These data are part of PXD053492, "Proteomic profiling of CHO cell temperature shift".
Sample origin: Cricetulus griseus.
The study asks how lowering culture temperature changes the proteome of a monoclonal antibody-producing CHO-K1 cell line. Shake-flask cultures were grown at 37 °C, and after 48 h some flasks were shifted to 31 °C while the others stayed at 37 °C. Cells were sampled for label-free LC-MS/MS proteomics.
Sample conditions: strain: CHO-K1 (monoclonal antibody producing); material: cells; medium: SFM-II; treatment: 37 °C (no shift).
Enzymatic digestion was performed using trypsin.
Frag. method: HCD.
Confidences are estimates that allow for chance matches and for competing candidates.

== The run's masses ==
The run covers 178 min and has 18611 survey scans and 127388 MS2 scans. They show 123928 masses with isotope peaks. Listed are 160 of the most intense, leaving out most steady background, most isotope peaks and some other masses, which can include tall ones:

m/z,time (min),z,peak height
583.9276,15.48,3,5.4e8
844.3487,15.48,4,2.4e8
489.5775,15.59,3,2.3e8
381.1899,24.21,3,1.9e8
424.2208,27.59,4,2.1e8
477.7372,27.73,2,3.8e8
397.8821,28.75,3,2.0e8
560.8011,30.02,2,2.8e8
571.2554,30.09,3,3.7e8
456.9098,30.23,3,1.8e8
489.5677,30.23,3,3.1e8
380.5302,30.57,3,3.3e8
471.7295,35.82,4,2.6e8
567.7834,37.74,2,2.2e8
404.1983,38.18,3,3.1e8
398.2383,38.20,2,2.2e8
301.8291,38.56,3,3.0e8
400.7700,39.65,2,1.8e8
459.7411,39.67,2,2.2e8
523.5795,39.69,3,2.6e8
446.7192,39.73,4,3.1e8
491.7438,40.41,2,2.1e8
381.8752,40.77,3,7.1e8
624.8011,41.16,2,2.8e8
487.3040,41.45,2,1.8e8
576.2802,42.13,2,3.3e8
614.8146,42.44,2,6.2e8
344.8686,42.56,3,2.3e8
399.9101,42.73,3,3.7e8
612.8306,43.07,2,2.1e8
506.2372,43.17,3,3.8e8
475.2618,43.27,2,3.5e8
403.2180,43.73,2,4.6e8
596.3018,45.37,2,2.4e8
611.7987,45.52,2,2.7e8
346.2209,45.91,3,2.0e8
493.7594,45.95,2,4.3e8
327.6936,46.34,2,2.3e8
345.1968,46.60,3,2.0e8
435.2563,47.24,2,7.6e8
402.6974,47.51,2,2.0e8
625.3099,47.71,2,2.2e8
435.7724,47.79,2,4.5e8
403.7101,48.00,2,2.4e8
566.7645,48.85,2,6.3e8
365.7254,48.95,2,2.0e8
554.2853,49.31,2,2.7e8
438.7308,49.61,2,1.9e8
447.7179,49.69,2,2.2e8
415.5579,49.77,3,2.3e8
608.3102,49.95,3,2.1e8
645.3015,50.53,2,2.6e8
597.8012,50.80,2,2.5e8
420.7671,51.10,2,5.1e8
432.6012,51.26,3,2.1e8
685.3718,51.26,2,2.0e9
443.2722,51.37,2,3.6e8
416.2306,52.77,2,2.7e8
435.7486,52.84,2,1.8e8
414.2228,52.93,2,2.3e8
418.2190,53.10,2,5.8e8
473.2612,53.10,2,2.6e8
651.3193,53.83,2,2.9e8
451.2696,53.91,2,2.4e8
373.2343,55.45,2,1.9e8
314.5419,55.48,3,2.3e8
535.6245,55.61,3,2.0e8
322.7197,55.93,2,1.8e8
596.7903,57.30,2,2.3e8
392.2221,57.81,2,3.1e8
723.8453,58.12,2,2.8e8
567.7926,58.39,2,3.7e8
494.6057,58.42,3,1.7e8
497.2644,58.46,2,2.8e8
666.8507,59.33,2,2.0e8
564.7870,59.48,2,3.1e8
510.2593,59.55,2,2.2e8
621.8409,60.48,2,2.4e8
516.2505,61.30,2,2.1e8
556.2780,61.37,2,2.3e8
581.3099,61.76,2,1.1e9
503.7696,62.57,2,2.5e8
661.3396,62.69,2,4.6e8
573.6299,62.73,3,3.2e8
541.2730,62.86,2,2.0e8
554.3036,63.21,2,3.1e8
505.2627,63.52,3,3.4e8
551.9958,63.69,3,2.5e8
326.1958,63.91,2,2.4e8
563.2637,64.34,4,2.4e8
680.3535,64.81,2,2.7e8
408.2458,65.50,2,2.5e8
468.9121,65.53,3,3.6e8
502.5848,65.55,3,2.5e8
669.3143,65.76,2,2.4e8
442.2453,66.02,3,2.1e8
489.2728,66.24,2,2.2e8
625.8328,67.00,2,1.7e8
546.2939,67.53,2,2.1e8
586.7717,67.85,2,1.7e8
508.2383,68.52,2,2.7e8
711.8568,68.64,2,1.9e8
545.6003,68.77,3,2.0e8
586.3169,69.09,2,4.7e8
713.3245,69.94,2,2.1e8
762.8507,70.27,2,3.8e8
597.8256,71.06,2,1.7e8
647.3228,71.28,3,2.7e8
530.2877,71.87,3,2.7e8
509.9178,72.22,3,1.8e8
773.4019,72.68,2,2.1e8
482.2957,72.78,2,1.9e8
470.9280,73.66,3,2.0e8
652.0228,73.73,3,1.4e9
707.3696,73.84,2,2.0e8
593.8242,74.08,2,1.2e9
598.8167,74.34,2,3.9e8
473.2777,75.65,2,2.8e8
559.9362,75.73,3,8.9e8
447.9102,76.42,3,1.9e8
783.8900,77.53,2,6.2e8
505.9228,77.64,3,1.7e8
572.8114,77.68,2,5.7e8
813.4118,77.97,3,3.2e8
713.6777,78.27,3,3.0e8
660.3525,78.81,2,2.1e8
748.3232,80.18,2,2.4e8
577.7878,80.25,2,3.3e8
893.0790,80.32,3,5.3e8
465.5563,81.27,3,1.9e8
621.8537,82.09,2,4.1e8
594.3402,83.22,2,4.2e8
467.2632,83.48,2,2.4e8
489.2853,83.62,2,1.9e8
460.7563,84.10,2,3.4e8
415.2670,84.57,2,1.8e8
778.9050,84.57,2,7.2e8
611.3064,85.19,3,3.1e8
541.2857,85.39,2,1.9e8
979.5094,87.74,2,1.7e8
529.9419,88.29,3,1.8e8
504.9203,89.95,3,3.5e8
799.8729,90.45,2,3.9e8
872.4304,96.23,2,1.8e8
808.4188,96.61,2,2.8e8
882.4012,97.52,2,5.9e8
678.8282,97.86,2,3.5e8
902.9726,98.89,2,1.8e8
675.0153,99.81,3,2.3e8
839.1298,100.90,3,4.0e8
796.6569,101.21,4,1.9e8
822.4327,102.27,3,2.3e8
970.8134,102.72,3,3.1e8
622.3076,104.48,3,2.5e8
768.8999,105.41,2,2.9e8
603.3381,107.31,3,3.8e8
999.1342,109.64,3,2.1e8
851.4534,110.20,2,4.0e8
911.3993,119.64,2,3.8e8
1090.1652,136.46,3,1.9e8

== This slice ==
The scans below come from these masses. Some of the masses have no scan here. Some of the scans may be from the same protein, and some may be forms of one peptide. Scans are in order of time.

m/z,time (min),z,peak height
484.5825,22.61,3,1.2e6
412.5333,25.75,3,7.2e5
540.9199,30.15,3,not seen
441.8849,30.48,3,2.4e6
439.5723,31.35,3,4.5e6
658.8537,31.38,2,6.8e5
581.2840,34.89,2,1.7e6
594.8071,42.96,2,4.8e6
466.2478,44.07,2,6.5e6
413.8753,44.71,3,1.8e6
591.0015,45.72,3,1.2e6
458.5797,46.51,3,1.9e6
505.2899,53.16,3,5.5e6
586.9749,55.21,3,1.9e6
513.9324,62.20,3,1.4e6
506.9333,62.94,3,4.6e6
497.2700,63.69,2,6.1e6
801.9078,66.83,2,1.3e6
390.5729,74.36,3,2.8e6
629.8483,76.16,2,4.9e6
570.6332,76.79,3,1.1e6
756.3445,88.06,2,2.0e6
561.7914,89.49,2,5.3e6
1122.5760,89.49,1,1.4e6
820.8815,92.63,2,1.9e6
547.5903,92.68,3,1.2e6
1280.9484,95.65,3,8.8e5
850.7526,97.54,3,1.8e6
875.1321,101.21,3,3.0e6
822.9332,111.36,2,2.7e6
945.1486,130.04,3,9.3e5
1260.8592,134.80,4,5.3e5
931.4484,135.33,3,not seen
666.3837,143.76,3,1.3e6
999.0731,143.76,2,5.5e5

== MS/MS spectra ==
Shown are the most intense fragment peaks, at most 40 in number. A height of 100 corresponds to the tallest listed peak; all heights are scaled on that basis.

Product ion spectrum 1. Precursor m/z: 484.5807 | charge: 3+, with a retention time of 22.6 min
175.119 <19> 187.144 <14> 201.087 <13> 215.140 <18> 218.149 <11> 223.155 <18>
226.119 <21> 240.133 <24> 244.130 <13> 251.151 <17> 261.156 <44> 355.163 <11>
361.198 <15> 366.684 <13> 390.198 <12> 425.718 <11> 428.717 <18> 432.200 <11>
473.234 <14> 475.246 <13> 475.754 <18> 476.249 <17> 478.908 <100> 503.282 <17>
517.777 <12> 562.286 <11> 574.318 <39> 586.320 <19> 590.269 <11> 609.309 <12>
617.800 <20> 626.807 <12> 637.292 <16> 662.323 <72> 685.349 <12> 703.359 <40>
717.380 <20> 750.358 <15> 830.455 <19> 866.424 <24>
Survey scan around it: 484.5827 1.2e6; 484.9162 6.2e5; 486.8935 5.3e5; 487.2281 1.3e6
Annotated peaks: 201.087 int. AE, 244.130 y(2)-NH3, 261.156 y(2), 366.684 b(6)-NH3++, 390.198 y(3), 478.908 precursor-NH3+++, 503.282 y(4), 562.286 y(9)++, 574.318 y(5), 586.320 b(5), 617.800 y(10)-H2O++, 626.807 y(10)++, 662.323 y(11)++, 685.349 y(6)-H2O, 703.359 y(6), 866.424 y(7)
Peptide call: KAEEKYEALENK (confidence 0.99)

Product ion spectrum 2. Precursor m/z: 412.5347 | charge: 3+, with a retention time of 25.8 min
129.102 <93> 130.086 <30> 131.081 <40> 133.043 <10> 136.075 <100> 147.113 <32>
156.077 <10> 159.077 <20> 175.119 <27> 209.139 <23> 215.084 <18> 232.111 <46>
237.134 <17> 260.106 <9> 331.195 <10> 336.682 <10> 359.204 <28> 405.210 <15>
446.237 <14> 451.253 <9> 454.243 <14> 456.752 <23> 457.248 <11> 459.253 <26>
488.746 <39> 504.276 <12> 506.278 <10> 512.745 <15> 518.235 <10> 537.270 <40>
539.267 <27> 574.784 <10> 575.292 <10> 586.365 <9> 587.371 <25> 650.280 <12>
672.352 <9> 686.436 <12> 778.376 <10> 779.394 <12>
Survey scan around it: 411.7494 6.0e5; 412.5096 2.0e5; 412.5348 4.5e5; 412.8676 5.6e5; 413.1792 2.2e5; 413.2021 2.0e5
Annotated peaks: 129.102 y(1)-H2O, 130.086 y(1)-NH3, 131.081 a(2), 147.113 y(1), 159.077 b(2), 446.237 y(7)++, 539.267 y(9)++, 574.784 y(10)++, 650.280 y(5), 778.376 y(6)
Peptide call: SAGELKEMQDK (confidence 0.99)

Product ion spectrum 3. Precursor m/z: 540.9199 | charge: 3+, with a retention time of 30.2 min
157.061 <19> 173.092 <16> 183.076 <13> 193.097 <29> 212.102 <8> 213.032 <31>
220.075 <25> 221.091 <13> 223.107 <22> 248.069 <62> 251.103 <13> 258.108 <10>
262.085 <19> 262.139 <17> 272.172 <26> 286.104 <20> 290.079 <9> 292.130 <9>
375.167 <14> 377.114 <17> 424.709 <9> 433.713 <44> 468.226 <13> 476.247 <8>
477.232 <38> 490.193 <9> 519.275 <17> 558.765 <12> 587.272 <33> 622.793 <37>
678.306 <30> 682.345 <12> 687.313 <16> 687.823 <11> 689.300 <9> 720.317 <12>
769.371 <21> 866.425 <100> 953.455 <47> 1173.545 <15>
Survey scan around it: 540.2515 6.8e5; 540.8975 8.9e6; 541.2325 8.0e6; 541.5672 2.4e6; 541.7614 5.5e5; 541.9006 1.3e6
Annotated peaks: none
Peptide call: unknown

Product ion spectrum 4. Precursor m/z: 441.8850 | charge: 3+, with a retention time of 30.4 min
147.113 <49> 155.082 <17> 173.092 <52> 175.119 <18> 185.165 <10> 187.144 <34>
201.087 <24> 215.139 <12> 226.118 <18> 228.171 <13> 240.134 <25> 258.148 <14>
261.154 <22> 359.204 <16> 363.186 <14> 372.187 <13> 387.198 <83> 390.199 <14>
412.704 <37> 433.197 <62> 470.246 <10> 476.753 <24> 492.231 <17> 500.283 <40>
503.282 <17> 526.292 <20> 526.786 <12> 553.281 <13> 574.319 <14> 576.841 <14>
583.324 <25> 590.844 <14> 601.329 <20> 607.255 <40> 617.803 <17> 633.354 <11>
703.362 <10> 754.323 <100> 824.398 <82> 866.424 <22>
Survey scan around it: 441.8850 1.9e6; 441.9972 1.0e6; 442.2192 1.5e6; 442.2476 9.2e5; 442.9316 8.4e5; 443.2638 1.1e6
Against scan 1, the neutral mass is about 128.09 Da lighter. Recurring here: that scan's y(2), y(3), y(4), y(5), y(6) and y(7).
Annotated peaks: 147.113 y(1), 173.092 a(2), 201.087 b(2), 261.154 y(2), 372.187 y(3)-H2O, 390.199 y(3), 503.282 y(4), 553.281 y(9)-H2O++, 574.319 y(5), 617.803 y(10)-H2O++, 703.362 y(6), 866.424 y(7)
Peptide call: AEEKYEALENK (confidence 0.99)
Looks chimeric with: RTEITIVKPQESAHR, 4+, precursor 442.00. Ions: 175.119 y(1), 387.198 b(3), 470.246 y(4), 500.283 b(4), 601.329 b(5), 824.398 y(7)

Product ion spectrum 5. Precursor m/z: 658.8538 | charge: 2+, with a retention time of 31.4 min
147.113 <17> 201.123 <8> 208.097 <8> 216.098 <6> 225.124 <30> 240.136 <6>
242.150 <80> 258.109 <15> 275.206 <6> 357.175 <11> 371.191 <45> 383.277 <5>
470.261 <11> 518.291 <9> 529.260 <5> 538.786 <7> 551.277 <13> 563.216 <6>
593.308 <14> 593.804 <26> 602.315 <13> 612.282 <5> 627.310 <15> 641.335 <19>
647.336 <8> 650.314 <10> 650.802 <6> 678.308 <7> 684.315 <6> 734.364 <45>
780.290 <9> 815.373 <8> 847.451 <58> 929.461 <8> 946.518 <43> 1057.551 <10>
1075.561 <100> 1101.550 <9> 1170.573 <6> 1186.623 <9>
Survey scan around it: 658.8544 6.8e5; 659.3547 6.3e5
Annotated peaks: 147.113 y(1), 201.123 int. LS, 225.124 b(2)-NH3, 242.150 b(2), 258.109 int. QE, 275.206 y(2), 357.175 int. QEV, 371.191 b(3), 470.261 b(4), 518.291 y(4), 593.308 y(10)-H2O++, 593.804 y(10)-NH3++, 602.315 y(10)++, 647.336 y(5), 734.364 y(6), 847.451 y(7), 946.518 y(8), 1057.551 y(9)-H2O, 1075.561 y(9)
Peptide call: LQEVLSENEKK (confidence 0.99)

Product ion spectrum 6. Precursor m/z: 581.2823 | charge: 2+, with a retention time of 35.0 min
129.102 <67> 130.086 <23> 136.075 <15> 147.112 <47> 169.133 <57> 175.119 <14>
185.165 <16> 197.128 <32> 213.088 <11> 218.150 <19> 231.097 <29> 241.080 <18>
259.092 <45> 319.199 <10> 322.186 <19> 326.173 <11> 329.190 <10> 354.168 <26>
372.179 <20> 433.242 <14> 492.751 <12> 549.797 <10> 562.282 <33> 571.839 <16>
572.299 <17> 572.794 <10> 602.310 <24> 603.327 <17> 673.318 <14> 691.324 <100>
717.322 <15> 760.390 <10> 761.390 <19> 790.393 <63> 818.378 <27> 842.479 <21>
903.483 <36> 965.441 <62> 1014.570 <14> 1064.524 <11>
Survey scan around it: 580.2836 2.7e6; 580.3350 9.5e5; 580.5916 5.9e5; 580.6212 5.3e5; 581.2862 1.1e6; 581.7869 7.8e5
Annotated peaks: 129.102 y(1)-H2O, 130.086 y(1)-NH3, 147.112 y(1), 218.150 y(2), 231.097 a(2), 241.080 b(2)-H2O, 259.092 b(2), 354.168 b(3)-H2O, 372.179 b(3), 433.242 y(4), 562.282 y(5), 673.318 y(6)-H2O, 691.324 y(6), 790.393 y(7), 903.483 y(8)
Peptide call: EELVEESQAK (confidence 0.99)

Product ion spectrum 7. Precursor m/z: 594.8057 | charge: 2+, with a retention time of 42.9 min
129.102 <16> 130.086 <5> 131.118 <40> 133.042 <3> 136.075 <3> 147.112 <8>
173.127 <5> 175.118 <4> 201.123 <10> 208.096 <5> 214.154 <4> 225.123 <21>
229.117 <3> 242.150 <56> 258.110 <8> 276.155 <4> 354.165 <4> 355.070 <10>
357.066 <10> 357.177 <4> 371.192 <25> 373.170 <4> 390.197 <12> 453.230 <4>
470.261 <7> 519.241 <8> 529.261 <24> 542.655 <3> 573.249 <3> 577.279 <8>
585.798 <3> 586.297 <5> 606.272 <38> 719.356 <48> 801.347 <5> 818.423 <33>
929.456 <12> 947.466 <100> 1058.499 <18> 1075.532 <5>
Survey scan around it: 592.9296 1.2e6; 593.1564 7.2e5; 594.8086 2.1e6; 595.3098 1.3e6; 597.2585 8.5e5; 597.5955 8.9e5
Against scan 5, the neutral mass is about 128.10 Da lighter. Recurring here: that scan's b(2), b(3), b(4) and y(1). Shifted by that mass: scan 5's y(4) to 390.197 (y(3) here), y(5) to 519.241 (y(4) here), y(6) to 606.272 (y(5) here), y(7) to 719.356 (y(6) here), y(8) to 818.423 (y(7) here).
Annotated peaks: 129.102 y(1)-H2O, 130.086 y(1)-NH3, 147.112 y(1), 173.127 int. LS-CO, 201.123 int. LS, 214.154 a(2), 225.123 b(2)-NH3, 229.117 int. EV, 242.150 b(2), 258.110 int. QE, 276.155 y(2), 354.165 b(3)-NH3, 357.177 int. QEV, 371.192 b(3), 373.170 y(3)-NH3, 390.197 y(3), 453.230 b(4)-NH3, 470.261 b(4), 519.241 y(4), 529.261 y(9)-H2O++, 585.798 precursor-H2O++, 586.297 precursor-NH3++, 606.272 y(5), 719.356 y(6), 818.423 y(7), 929.456 y(8)-H2O, 947.466 y(8), 1058.499 y(9)-NH3, 1075.532 y(9)
Peptide call: LQEVLSENEK (confidence 0.99)

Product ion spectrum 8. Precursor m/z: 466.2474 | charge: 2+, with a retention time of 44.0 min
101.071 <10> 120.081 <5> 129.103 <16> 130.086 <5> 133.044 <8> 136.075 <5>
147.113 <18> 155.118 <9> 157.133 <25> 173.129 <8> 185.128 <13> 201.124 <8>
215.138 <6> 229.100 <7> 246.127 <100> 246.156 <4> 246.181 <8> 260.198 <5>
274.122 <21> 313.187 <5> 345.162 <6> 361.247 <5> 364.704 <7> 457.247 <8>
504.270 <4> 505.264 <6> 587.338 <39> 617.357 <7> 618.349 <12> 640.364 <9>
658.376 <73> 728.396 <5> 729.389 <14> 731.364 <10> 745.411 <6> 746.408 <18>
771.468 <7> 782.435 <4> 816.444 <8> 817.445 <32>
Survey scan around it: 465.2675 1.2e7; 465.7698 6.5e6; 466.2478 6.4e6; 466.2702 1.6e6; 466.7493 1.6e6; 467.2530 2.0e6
Annotated peaks: 129.103 y(1)-H2O, 130.086 y(1)-NH3, 133.044 a(1), 147.113 y(1), 157.133 int. IA-CO, 185.128 int. IA, 215.138 int. TL, 246.127 a(2), 260.198 y(2), 274.122 b(2), 345.162 b(3), 361.247 y(3), 457.247 precursor-H2O++, 587.338 y(5), 640.364 y(6)-H2O, 658.376 y(6), 771.468 y(7)
Peptide call: C(cam)IAPETLK (confidence 0.99)

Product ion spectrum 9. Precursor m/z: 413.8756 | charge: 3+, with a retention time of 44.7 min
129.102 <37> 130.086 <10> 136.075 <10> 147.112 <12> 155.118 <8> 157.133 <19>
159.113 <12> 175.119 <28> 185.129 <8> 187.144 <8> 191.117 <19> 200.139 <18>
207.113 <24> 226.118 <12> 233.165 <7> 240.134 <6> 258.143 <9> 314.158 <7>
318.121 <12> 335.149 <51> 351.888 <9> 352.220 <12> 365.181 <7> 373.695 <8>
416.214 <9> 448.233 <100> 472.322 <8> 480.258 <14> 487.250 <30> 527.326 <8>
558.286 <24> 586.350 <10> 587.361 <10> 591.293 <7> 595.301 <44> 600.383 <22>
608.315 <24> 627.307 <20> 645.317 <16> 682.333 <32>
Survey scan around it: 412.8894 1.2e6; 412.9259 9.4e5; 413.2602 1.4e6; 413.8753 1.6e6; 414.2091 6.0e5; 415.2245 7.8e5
Annotated peaks: 175.119 y(1), 240.134 b(2)-H2O, 258.143 b(2), 314.158 b(7)-H2O++, 318.121 y(2)-NH3, 335.149 y(2), 416.214 b(4), 448.233 y(3), 487.250 b(5), 558.286 b(6), 595.301 y(4), 627.307 b(7)-H2O, 645.317 b(7), 682.333 y(5)
Peptide call: KETGAASFLC(cam)R (confidence 0.99)

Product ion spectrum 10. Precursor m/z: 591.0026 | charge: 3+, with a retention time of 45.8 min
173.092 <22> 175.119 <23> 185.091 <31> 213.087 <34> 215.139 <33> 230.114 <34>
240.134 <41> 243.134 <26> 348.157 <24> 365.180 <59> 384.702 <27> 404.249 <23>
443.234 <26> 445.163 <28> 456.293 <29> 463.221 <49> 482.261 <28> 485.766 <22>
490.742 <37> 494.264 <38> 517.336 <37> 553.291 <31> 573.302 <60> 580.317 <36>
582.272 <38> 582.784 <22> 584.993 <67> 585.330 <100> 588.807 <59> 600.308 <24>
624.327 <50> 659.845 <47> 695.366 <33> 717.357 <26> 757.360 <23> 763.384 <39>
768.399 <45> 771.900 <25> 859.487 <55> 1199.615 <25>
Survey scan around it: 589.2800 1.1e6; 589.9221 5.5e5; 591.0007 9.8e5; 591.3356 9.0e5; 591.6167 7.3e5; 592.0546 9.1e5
Annotated peaks: 185.091 b(3)-NH3++, 240.134 b(2)-NH3, 404.249 y(3), 482.261 b(4)-NH3, 485.766 y(8)-NH3++, 517.336 y(4), 580.317 y(10)++, 584.993 precursor-H2O+++, 585.330 precursor-NH3+++, 859.487 y(7)
Peptide call: QKEIITAQDNIIKEK (confidence 0.90)

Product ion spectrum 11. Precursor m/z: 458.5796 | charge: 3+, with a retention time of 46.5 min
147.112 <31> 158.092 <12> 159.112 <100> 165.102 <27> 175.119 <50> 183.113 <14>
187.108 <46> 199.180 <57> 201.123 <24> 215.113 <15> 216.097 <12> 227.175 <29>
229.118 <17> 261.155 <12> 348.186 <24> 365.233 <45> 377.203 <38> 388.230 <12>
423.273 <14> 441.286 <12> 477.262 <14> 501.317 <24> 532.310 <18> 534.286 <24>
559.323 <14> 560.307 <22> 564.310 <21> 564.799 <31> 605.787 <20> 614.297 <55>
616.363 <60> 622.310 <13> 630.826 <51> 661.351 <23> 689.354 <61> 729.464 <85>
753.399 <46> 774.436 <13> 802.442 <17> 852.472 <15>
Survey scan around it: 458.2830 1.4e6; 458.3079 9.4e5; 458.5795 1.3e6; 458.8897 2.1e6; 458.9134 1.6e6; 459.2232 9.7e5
Annotated peaks: 147.112 y(1), 201.123 a(2), 229.118 b(2), 261.155 y(2), 348.186 y(3), 532.310 y(5), 564.310 y(10)-H2O++, 564.799 y(10)-NH3++, 622.310 y(11)-NH3++, 630.826 y(11)++, 661.351 y(6), 774.436 y(7)
Peptide call: LDQDKIEALSNK (confidence 0.99)
Looks chimeric with: FC(cam)NTVHDIVNR, 3+, precursor 458.89. Ions: 175.119 y(1), 388.230 y(3), 501.317 y(4), 753.399 y(6), 852.472 y(7)

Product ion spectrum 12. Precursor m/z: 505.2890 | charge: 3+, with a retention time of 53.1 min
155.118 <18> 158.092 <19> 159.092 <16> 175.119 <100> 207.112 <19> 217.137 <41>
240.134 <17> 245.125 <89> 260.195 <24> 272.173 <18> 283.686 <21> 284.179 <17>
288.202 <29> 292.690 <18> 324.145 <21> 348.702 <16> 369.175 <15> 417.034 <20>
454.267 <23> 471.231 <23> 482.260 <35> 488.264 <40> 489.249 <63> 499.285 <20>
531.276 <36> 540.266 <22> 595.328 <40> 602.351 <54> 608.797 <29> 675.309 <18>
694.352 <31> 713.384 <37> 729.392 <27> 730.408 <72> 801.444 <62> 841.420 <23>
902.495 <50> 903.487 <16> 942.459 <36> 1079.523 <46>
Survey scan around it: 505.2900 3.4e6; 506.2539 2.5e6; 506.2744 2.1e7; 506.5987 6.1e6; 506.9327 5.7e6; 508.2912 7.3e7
Annotated peaks: 240.134 b(2)-NH3, 260.195 y(2), 348.702 b(6)-NH3++, 369.175 b(3)-NH3, 482.260 b(4)-NH3, 499.285 b(4), 602.351 y(5), 713.384 y(6)-NH3, 730.408 y(6), 801.444 y(7), 902.495 y(8)
Peptide call: QKEIITAQDNIIK (confidence 0.99)

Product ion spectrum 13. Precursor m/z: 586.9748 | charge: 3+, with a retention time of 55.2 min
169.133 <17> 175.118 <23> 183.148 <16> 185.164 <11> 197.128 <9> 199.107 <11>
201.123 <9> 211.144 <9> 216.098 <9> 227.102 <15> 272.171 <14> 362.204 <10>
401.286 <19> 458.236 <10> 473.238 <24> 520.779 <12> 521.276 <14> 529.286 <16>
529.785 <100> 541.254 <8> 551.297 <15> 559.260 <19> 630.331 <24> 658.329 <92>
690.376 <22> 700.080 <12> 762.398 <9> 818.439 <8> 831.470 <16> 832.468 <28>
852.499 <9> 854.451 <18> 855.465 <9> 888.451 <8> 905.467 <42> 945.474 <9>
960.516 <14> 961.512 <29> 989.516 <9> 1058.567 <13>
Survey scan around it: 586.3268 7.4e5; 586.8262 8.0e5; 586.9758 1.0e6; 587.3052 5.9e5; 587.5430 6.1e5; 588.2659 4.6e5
Annotated peaks: 362.204 y(3), 473.238 y(4)-NH3, 541.254 b(4)-H2O, 551.297 y(10)++, 559.260 b(4), 630.331 a(5), 658.329 b(5), 690.376 y(6), 818.439 y(7), 854.451 b(7), 905.467 y(8)
Peptide call: RWESVPVSQSLQTNK (confidence 0.90)

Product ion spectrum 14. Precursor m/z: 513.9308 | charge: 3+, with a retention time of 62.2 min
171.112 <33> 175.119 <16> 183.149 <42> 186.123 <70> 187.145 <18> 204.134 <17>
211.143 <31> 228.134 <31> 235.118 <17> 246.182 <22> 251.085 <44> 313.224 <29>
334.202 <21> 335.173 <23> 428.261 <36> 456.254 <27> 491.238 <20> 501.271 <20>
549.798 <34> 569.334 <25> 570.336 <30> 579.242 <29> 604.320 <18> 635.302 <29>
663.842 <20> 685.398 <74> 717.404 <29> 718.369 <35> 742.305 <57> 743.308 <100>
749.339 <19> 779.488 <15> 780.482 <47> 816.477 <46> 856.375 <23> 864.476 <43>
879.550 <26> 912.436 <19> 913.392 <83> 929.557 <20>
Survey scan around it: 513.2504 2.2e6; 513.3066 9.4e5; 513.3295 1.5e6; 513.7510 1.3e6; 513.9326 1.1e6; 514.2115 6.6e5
Annotated peaks: 175.119 y(1), 186.123 a(2), 491.238 y(4), 501.271 y(8)++, 549.798 y(9)++, 604.320 y(5), 663.842 y(11)++, 717.404 y(6), 864.476 y(7)
Peptide call: NVNNPHFLIMQGR (confidence 0.99)

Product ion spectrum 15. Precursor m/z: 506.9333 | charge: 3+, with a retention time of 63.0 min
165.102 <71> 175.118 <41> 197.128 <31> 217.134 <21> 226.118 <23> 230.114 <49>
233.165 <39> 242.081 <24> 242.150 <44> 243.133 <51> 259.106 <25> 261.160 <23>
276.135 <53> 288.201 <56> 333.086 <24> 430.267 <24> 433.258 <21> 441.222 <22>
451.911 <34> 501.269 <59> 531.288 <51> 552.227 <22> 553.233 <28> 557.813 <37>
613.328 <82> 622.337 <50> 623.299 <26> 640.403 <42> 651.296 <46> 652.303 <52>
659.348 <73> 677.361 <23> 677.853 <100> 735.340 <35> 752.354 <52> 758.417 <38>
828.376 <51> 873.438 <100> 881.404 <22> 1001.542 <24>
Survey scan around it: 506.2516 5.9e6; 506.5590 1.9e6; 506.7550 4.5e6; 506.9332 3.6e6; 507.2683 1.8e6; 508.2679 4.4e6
Annotated peaks: 175.118 y(1), 243.133 int. EL, 259.106 b(2)-NH3, 276.135 b(2), 288.201 y(2), 501.269 y(8)++, 531.288 y(4), 557.813 y(9)++, 613.328 y(10)-H2O++, 622.337 y(10)++, 659.348 y(5), 677.361 y(11)-H2O++, 677.853 y(11)-NH3++, 758.417 y(6), 873.438 y(7), 1001.542 y(8)
Peptide call: FQELKDVQNELR (confidence 0.99)

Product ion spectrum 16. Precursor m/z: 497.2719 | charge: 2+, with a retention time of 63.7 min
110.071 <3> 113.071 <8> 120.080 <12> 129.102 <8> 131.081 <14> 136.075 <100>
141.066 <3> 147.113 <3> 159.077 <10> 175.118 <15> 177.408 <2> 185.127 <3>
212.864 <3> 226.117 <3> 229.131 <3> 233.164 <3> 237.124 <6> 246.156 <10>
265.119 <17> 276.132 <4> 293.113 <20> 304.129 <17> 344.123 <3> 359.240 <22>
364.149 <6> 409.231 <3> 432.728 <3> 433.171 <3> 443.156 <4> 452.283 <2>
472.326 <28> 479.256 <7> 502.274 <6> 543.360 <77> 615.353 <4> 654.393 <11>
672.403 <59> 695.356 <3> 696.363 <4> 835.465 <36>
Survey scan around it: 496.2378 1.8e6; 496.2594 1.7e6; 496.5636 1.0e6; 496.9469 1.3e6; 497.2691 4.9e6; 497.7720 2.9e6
Annotated peaks: 131.081 a(2), 136.075 Imm-Y, 141.066 b(2)-H2O, 159.077 b(2), 175.118 y(1), 185.127 int. AL, 229.131 y(2)-NH3, 237.124 int. TY-CO, 246.156 y(2), 265.119 int. TY, 293.113 int. YE, 304.129 b(3)-H2O, 359.240 y(3), 364.149 int. YEA, 409.231 y(7)-H2O++, 433.171 b(4)-H2O, 472.326 y(4), 543.360 y(5), 654.393 y(6)-H2O, 672.403 y(6), 835.465 y(7)
Peptide call: GTYEALLAR (confidence 0.99)

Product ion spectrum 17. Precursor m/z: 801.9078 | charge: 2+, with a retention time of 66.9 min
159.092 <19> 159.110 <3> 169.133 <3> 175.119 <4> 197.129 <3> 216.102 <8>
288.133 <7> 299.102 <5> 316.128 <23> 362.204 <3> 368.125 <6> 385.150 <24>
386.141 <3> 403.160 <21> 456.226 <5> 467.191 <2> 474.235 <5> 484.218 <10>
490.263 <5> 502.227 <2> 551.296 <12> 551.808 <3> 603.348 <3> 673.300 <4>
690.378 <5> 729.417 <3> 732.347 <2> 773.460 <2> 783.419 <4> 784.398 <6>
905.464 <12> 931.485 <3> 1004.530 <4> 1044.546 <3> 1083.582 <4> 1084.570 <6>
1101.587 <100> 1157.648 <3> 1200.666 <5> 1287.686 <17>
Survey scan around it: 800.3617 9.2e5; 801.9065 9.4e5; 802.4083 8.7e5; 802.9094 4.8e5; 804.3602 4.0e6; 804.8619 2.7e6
Compared with scan 13, the neutral mass is about 156.10 Da lighter. The peaks in common include scan 13's y(3), y(6), y(8) and y(10)++. Shifted by that mass: that scan's b(4) to 403.160 (b(3) here), b(5) to 502.227 (b(4) here).
Annotated peaks: 159.092 Imm-W, 169.133 int. VP-CO, 197.129 int. VP, 288.133 a(2), 316.128 b(2), 362.204 y(3), 385.150 b(3)-H2O, 403.160 b(3), 474.235 a(4), 484.218 b(4)-H2O, 490.263 y(4), 502.227 b(4), 551.296 y(10)++, 603.348 y(5), 690.378 y(6), 905.464 y(8), 1004.530 y(9), 1083.582 y(10)-H2O, 1084.570 y(10)-NH3, 1101.587 y(10), 1200.666 y(11), 1287.686 y(12)
Peptide call: WESVPVSQSLQTNK (confidence 0.99)

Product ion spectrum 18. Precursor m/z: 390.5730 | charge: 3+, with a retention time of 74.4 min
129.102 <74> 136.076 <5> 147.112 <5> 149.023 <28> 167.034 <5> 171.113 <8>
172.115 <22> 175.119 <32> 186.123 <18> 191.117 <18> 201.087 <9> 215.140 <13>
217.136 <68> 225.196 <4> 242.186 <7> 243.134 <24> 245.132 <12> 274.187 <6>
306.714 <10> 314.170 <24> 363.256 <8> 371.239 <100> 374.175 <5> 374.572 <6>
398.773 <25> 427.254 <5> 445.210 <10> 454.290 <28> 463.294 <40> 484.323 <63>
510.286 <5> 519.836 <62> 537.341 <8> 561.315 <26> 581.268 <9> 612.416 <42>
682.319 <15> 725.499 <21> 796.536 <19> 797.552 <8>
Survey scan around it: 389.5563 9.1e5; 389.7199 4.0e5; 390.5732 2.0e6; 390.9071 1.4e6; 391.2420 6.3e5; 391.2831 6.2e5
Annotated peaks: 175.119 y(1), 186.123 y(3)++, 201.087 int. EA, 215.140 int. LE-CO, 217.136 a(2), 242.186 int. LK, 243.134 int. LE, 245.132 b(2), 274.187 y(2), 306.714 y(5)++, 314.170 int. LEA, 363.256 y(6)++, 371.239 y(3), 374.175 b(3), 398.773 y(7)++, 427.254 int. LEAL, 445.210 b(4), 454.290 y(8)-H2O++, 463.294 y(8)++, 484.323 y(4), 519.836 y(9)++, 612.416 y(5), 725.499 y(6), 796.536 y(7)
Peptide call: MLEALKLPVR (confidence 0.99)

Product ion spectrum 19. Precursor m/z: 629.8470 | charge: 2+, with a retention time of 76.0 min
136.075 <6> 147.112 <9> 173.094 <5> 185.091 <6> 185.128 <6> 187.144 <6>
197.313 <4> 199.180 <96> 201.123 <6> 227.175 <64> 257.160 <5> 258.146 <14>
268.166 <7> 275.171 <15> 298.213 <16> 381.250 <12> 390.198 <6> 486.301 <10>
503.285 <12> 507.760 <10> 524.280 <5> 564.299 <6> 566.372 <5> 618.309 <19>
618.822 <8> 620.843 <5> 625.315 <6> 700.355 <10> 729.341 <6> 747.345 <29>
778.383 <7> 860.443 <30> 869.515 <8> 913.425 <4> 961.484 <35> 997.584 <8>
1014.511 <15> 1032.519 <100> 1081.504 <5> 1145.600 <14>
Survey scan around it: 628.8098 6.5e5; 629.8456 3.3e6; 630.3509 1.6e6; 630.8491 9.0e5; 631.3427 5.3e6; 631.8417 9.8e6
Annotated peaks: 147.112 y(1), 173.094 int. AT, 185.128 int. LA, 199.180 a(2), 227.175 b(2), 257.160 y(2)-H2O, 258.146 y(2)-NH3, 275.171 y(2), 298.213 b(3), 381.250 b(4)-H2O, 390.198 y(3), 503.285 y(4), 507.760 y(9)-H2O++, 564.299 y(10)-H2O++, 618.309 y(5), 620.843 precursor-H2O++, 729.341 y(6)-H2O, 747.345 y(6), 860.443 y(7), 961.484 y(8), 1014.511 y(9)-H2O, 1032.519 y(9), 1145.600 y(10)
Peptide call: ILATIEDLDQK (confidence 0.99)

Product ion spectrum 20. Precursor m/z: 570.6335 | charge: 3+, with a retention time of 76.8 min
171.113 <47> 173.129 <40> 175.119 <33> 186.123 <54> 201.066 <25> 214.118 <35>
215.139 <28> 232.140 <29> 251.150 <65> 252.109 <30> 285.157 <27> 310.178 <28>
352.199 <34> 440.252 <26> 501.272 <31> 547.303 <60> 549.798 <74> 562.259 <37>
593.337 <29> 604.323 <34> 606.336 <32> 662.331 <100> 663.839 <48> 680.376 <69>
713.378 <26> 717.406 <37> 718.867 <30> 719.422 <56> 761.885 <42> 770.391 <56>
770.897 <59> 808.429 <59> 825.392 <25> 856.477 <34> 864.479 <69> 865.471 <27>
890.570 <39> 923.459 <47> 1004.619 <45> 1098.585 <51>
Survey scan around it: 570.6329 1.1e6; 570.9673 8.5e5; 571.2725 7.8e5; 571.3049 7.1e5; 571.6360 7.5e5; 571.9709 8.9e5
Compared with scan 14, this peptide measures about 170.11 Da heavier. The peaks in common include scan 14's y(1), y(5), y(6), y(7), y(8)++, y(9)++ and y(11)++.
Annotated peaks: 171.113 b(2), 175.119 y(1), 232.140 y(2), 285.157 b(3), 501.272 y(8)++, 549.798 y(9)++, 604.323 y(5), 663.839 y(11)++, 713.378 y(12)++, 717.406 y(6), 761.885 y(13)-NH3++, 770.391 y(13)++, 770.897 y(13)++ 13C, 864.479 y(7), 1098.585 y(9)
Peptide call: GLNVNNPHFLIMQGR (confidence 0.99)

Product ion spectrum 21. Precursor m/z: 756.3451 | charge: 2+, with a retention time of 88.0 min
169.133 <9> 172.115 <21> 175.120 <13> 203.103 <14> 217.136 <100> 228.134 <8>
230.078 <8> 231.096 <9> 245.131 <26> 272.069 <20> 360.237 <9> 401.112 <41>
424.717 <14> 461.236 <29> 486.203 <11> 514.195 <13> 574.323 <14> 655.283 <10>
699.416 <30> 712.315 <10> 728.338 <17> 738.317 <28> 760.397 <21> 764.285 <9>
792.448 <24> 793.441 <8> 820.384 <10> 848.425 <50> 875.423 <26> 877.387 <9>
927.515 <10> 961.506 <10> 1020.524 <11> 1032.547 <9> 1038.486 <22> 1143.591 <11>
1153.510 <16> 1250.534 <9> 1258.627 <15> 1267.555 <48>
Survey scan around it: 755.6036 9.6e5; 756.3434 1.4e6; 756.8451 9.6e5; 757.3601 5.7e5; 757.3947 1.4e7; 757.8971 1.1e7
Annotated peaks: 217.136 a(2), 228.134 int. LN, 230.078 int. ND, 245.131 b(2), 461.236 y(4), 574.323 y(5), 760.397 y(6), 875.423 y(7), 1038.486 y(8), 1153.510 y(9), 1250.534 y(10)-NH3, 1267.555 y(10)
Peptide call: MLNDYDWINAEK (confidence 0.99)

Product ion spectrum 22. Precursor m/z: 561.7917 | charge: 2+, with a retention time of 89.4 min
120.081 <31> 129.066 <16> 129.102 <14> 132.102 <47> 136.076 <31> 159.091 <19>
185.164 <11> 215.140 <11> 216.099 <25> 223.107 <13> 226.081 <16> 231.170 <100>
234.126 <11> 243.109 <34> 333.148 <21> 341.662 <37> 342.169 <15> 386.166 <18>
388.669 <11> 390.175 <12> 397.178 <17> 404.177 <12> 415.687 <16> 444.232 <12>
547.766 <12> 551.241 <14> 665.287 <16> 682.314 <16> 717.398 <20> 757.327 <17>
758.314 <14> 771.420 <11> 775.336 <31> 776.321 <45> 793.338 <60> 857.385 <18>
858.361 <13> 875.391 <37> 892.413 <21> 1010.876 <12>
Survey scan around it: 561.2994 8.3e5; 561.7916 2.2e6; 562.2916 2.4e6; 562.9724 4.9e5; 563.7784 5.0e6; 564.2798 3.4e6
Annotated peaks: 120.081 Imm-F, 132.102 y(1), 216.099 b(2), 231.170 y(2), 243.109 int. NQ, 386.166 b(4)-H2O, 390.175 int. FNQ, 404.177 b(4), 551.241 b(5), 665.287 b(6), 775.336 b(7)-H2O, 776.321 b(7)-NH3, 793.338 b(7), 875.391 b(8)-NH3, 892.413 b(8)
Peptide call: TNSTFNQVVL (confidence 0.99)

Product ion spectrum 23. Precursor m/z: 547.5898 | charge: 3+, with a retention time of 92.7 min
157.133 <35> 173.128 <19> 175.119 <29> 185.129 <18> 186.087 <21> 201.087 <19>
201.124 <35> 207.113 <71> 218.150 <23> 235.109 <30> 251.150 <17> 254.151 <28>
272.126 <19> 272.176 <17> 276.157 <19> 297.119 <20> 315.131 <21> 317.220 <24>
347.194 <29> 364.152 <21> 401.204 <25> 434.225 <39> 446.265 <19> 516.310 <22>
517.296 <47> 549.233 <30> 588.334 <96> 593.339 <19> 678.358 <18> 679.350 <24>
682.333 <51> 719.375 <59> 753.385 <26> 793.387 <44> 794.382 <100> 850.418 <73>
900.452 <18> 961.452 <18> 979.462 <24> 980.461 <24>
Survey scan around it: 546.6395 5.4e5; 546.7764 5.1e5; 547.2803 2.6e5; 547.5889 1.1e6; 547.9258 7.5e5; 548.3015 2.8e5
Annotated peaks: 186.087 int. GQ, 201.087 int. AE, 201.124 y(2)-NH3, 207.113 a(2), 218.150 y(2), 235.109 b(2), 272.126 int. AAE, 297.119 int. EGQ-H2O, 315.131 int. EGQ, 317.220 y(3), 364.152 b(3), 446.265 y(4), 517.296 y(5), 549.233 b(5), 588.334 y(6), 719.375 y(7), 850.418 y(8), 961.452 y(9)-H2O, 979.462 y(9), 980.461 y(9) 13C
Peptide call: AYEGQIEMMAAEVAK (confidence 0.99)

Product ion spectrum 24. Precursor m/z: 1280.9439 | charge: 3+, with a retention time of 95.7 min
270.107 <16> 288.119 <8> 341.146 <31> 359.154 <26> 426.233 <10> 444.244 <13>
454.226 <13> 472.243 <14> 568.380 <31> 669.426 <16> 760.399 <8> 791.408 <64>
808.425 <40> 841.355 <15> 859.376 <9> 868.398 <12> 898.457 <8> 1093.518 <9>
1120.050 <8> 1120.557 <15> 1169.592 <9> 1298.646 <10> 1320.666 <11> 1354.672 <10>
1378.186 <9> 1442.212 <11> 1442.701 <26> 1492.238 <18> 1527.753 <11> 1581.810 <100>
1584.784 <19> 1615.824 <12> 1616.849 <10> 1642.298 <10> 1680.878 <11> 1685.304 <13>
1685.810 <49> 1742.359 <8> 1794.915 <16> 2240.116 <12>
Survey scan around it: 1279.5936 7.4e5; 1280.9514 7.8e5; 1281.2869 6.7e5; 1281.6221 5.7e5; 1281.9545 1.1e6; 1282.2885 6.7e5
Annotated peaks: 270.107 b(3)-H2O, 288.119 b(3), 341.146 b(4)-H2O, 359.154 b(4), 444.244 a(5), 454.226 b(5)-H2O, 472.243 b(5), 568.380 y(5), 669.426 y(6), 791.408 y(14)++, 841.355 b(9)-H2O, 859.376 b(9), 1120.050 y(20)++, 1120.557 y(20)++ 13C, 1298.646 y(11), 1442.212 y(26)++, 1442.701 y(26)++ 13C, 1581.810 y(14), 1680.878 y(15), 1685.304 y(31)++, 1685.810 y(31)++ 13C, 1794.915 y(16)
Peptide call: EGTAISDNAVEDSSIISEEVNVPSVEEQQDTPPVKK (confidence 0.90)

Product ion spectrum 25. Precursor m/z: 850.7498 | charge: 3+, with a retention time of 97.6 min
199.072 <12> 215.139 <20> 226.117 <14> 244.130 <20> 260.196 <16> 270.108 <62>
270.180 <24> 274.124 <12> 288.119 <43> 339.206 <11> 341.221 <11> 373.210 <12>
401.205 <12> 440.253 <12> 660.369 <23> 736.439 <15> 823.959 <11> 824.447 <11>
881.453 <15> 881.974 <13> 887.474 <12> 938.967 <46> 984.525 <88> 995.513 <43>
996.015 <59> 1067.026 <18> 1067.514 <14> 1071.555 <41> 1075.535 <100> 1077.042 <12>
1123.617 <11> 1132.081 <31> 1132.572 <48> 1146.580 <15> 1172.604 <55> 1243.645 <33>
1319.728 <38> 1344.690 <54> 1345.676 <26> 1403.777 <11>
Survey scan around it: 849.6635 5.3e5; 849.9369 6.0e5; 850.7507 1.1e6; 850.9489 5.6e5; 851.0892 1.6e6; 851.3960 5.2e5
Annotated peaks: 260.196 y(2), 270.108 b(3)-H2O, 288.119 b(3), 373.210 a(4), 401.205 b(4), 823.959 y(15)++, 881.453 y(16)++, 938.967 y(17)++, 995.513 y(18)++, 996.015 y(18)++ 13C, 1067.026 y(19)-NH3++, 1075.535 y(19)++, 1132.081 y(20)++, 1132.572 y(20)++ 13C, 1403.777 y(12)
Peptide call: ASEIC(cam)LDDAATTEKELDTVEVLK (confidence 0.90)
Looks chimeric with: AATITATSPGALWGLDR, 2+, precursor 850.95. Ions: 244.130 b(3), 887.474 y(8), 984.525 y(9), 1071.555 y(10), 1172.604 y(11), 1243.645 y(12), 1344.690 y(13)

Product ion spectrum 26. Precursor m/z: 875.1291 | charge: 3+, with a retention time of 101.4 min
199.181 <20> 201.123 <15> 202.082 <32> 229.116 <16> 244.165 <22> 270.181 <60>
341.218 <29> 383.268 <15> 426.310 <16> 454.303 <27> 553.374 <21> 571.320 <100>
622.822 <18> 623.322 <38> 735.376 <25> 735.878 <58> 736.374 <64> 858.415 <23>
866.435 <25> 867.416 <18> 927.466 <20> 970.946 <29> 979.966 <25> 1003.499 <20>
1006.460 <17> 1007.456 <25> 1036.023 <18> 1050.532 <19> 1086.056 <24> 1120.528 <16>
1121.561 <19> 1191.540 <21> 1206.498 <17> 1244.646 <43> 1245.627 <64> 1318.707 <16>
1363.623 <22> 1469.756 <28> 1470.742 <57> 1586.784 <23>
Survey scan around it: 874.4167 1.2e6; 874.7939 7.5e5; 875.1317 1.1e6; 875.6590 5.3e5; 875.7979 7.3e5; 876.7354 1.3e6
Annotated peaks: 244.165 y(2), 270.181 b(3), 383.268 b(4), 426.310 a(5), 454.303 b(5), 553.374 b(6), 623.322 y(12)++, 735.878 y(15)++, 736.374 y(15)++ 13C, 970.946 y(20)-NH3++, 1036.023 y(21)++, 1245.627 y(12), 1470.742 y(15)
Peptide call: GVLIAVLDTGVDPGAPGMQ(deam)VTSDGKPK (confidence 0.50); alternatively GVLIAVLDTGVDPGAPGMQVTSDGKPK selected as M+1 (confidence 0.30)
Either deamidation, or the instrument picked a heavier isotope.

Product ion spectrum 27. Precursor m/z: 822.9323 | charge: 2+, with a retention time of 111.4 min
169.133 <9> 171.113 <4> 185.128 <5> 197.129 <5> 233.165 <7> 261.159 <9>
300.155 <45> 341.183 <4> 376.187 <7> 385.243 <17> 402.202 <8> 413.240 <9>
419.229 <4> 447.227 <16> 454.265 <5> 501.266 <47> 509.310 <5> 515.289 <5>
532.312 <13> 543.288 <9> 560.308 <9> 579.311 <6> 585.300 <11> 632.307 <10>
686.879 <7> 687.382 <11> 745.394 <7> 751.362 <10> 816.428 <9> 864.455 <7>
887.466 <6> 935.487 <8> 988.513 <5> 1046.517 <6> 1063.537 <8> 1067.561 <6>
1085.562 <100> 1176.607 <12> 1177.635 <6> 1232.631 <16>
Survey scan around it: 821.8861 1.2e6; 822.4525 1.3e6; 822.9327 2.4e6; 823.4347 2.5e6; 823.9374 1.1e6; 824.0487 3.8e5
Annotated peaks: 185.128 b(2), 233.165 int. LF-CO, 261.159 int. LF, 300.155 b(3), 341.183 int. PTAA, 376.187 int. DLF, 385.243 a(4), 413.240 b(4), 447.227 int. ADLF, 454.265 int. PTAAL, 501.266 y(5), 532.312 a(5), 543.288 y(11)++, 560.308 b(5), 632.307 y(6), 745.394 y(7), 816.428 y(8), 887.466 y(9), 988.513 y(10), 1067.561 y(11)-H2O, 1085.562 y(11), 1232.631 y(12)
Peptide call: LADLFPTAALMPGAEK (confidence 0.99)
Looks chimeric with: LGTPVLQALGDGDFIK, 2+, precursor 822.45. Ions: 171.113 b(2), 579.311 y(5), 751.362 y(7), 935.487 y(9), 1063.537 y(10)

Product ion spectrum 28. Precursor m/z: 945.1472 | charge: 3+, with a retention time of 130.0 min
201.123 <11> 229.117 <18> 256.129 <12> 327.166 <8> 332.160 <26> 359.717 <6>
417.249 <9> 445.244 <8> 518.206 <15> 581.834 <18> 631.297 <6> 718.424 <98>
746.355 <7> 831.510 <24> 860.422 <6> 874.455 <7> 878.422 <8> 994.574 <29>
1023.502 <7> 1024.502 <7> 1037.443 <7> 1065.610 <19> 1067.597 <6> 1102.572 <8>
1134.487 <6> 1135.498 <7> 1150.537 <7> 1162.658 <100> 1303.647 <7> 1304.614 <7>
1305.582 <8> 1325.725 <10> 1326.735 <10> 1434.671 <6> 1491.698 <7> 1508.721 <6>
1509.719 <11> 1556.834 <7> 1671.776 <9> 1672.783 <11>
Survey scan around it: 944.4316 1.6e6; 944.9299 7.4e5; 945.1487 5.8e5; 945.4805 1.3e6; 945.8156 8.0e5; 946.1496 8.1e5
Annotated peaks: 201.123 a(2), 229.117 b(2), 332.160 int. YPA, 359.717 y(6)++, 445.244 int. PAYL, 518.206 b(5), 581.834 y(10)++, 631.297 b(6), 718.424 y(6), 746.355 b(13)-NH3++, 831.510 y(7), 994.574 y(8), 1037.443 b(9), 1065.610 y(9), 1150.537 b(10), 1162.658 y(10), 1325.725 y(11), 1326.735 y(11) 13C, 1491.698 b(13)-NH3, 1508.721 b(13), 1671.776 b(14), 1672.783 b(14) 13C
Peptide call: LDSSDIYNELKETYPAYLPLYVAR (confidence 0.90)

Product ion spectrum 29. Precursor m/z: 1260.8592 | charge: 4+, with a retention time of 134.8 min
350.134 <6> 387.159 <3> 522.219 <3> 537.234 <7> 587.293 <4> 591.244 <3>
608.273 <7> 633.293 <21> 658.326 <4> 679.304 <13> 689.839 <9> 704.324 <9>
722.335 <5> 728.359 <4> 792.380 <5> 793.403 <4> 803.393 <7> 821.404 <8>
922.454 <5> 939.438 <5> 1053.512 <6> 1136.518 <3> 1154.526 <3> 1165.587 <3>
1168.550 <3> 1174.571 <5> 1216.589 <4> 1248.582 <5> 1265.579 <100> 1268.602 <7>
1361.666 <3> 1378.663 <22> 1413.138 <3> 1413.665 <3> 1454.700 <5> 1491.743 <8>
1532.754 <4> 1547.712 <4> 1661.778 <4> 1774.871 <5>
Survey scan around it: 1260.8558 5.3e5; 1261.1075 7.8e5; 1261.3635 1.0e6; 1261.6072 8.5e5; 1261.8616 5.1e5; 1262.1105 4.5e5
Annotated peaks: none
Peptide call: none found

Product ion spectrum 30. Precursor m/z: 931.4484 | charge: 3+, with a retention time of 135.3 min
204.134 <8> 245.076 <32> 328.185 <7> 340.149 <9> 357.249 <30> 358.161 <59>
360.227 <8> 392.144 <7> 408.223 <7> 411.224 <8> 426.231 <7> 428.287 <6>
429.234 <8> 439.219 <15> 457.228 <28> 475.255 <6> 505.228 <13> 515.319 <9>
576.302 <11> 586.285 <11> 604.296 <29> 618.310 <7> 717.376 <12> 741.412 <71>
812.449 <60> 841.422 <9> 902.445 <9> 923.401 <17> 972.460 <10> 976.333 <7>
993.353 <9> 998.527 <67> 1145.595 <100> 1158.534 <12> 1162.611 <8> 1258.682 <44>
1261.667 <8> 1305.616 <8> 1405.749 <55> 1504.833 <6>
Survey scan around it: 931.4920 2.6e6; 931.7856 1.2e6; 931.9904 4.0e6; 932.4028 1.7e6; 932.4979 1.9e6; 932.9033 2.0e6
Annotated peaks: 204.134 y(2), 360.227 int. IVF, 426.231 int. PLSQ, 902.445 y(9), 976.333 b(8)-NH3, 993.353 b(8), 998.527 y(10)-NH3, 1145.595 y(11)-NH3, 1162.611 y(11), 1261.667 y(12)
Peptide call: NNEC(cam)C(cam)MAIPLSQIVFIEEQAAGIGK (confidence 0.60)

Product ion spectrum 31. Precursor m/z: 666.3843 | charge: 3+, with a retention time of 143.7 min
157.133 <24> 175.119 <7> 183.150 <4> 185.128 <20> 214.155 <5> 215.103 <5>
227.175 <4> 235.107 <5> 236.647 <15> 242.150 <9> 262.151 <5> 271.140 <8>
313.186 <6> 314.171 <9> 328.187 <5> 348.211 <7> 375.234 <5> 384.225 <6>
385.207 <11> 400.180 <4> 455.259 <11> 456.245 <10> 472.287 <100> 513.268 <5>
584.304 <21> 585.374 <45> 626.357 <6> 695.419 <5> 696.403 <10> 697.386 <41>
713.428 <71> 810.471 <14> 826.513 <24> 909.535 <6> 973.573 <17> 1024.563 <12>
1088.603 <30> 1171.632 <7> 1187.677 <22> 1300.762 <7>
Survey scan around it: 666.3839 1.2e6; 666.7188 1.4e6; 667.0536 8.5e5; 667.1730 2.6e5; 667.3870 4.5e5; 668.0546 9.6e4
Annotated peaks: 157.133 a(2), 175.119 y(1), 185.128 b(2), 214.155 int. QI-CO, 215.103 int. VD, 227.175 int. II, 236.647 y(4)++, 242.150 int. QI, 262.151 y(2), 271.140 int. AAQ, 313.186 int. AQI, 314.171 b(3), 328.187 int. IVD, 348.211 y(6)-H2O++, 375.234 y(3), 384.225 int. AAQI, 385.207 b(4), 400.180 int. EAAQ, 455.259 y(4)-NH3, 456.245 b(5), 472.287 y(4), 584.304 b(6), 585.374 y(5), 695.419 y(6)-H2O, 696.403 y(6)-NH3, 697.386 b(7), 713.428 y(6), 810.471 b(8), 826.513 y(7), 909.535 b(9), 973.573 y(8), 1024.563 b(10), 1088.603 y(9), 1171.632 b(11), 1187.677 y(10), 1300.762 y(11)
Peptide call: ALEAAQIIVDFLQLPLSR (confidence 0.99)

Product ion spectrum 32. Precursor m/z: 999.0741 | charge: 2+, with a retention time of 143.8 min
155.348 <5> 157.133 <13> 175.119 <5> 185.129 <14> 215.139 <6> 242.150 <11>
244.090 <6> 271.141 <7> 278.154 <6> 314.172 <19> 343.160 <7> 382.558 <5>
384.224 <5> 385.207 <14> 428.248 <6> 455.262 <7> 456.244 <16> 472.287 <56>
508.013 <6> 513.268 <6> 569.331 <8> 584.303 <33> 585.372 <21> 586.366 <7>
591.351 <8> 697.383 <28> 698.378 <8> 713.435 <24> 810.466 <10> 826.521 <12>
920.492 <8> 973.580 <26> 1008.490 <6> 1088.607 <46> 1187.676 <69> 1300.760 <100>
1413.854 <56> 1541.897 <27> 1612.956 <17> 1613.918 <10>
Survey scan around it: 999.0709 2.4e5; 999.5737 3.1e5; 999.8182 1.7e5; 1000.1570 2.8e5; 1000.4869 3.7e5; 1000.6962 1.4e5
The same neutral mass as scan 31, at another charge and at about the same time. Shared peaks include scan 31's y(4), y(5), y(6), y(7), y(8), y(9), y(10) and y(11).
Annotated peaks: 157.133 a(2), 175.119 y(1), 185.129 b(2), 242.150 int. QI, 271.141 int. AAQ, 314.172 b(3), 384.224 int. AAQI, 385.207 b(4), 428.248 a(5), 455.262 y(4)-NH3, 456.244 b(5), 472.287 y(4), 584.303 b(6), 585.372 y(5), 697.383 b(7), 713.435 y(6), 810.466 b(8), 826.521 y(7), 973.580 y(8), 1088.607 y(9), 1187.676 y(10), 1300.760 y(11), 1413.854 y(12), 1541.897 y(13), 1612.956 y(14)
Peptide call: ALEAAQIIVDFLQLPLSR (confidence 0.99)

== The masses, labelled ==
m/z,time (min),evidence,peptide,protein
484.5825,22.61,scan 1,KAEEKYEALENK,Smc2
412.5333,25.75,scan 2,SAGELKEMQDK,Smc2
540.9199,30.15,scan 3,not assigned,-
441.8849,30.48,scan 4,AEEKYEALENK,Smc2
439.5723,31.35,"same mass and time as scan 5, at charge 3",LQEVLSENEKK,Smc2
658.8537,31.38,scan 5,LQEVLSENEKK,Smc2
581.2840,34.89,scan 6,EELVEESQAK,Pudp
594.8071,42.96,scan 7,LQEVLSENEK,Smc2
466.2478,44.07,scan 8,C(cam)IAPETLK,Smc2
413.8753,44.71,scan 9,KETGAASFLC(cam)R,Tpp2
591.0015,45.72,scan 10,QKEIITAQDNIIKEK,Smc2
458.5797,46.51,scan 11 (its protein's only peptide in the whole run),LDQDKIEALSNK,Traf2 (rests on one peptide)
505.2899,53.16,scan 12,QKEIITAQDNIIK,Smc2
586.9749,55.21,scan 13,RWESVPVSQSLQTNK,Vacuolar protein-sorting-associated protein 36 (A0A061IPK7)
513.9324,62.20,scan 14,NVNNPHFLIMQGR,Smc2
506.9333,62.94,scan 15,FQELKDVQNELR,Smc2
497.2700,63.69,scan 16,GTYEALLAR,Smc2
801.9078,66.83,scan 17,WESVPVSQSLQTNK,Vacuolar protein-sorting-associated protein 36 (A0A061IPK7)
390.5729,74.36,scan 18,MLEALKLPVR,Vacuolar protein-sorting-associated protein 36 (A0A061IPK7)
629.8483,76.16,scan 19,ILATIEDLDQK,Smc2
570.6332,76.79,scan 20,GLNVNNPHFLIMQGR,Smc2
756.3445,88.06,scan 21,MLNDYDWINAEK,Smc2
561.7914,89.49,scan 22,TNSTFNQVVL,Rpl18
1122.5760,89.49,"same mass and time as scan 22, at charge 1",TNSTFNQVVL,Rpl18
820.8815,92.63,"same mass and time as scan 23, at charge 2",AYEGQIEMMAAEVAK,Smc2
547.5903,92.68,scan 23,AYEGQIEMMAAEVAK,Smc2
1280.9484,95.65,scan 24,EGTAISDNAVEDSSIISEEVNVPSVEEQQDTPPVKK,Asph
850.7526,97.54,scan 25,ASEIC(cam)LDDAATTEKELDTVEVLK,Nisch
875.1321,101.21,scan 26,GVLIAVLDTGVDPGAPGMQ(deam)VTSDGKPK (uncertain),"Tpp2, if the peptide is right"
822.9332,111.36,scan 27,LADLFPTAALMPGAEK,Pudp
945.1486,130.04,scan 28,LDSSDIYNELKETYPAYLPLYVAR,Tpp2
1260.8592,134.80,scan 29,not assigned,-
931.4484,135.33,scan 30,NNEC(cam)C(cam)MAIPLSQIVFIEEQAAGIGK (uncertain),"Vacuolar protein-sorting-associated protein 36 (A0A061IPK7), if the peptide is right"
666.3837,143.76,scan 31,ALEAAQIIVDFLQLPLSR,Pudp
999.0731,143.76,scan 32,ALEAAQIIVDFLQLPLSR,Pudp

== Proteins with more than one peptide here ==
- Scans 1, 2, 4, 5, 7, 8, 10, 12, 14, 15, 16, 19, 20, 21 and 23: 15 peptides of Structural maintenance of chromosomes protein (Smc2, A0A9J7JAN7). These scans cover residues 135-149, 249-259, 263-273, 494-502, 585-592, 678-689, 768-779, 849-863, 878-892, 934-945 and 1015-1025 of its 1191 residues.
- Scans 6, 27, 31 and 32: 3 peptides of Pseudouridine-5'-phosphatase (Pudp, G3HJM4). These scans cover residues 55-98 of its 229 residues.
- Scans 9 and 28: 2 peptides of Tripeptidyl-peptidase 2 (Tpp2, A0A3L7IBC8). These scans cover residues 19-29 and 1036-1059 of its 1249 residues. Scan 26 may belong here too.
- Scans 13, 17 and 18: 3 peptides of Vacuolar protein-sorting-associated protein 36 (H671_1g2833, A0A061IPK7). These scans cover residues 144-158 and 307-316 of its 400 residues. Scan 30 may belong here too.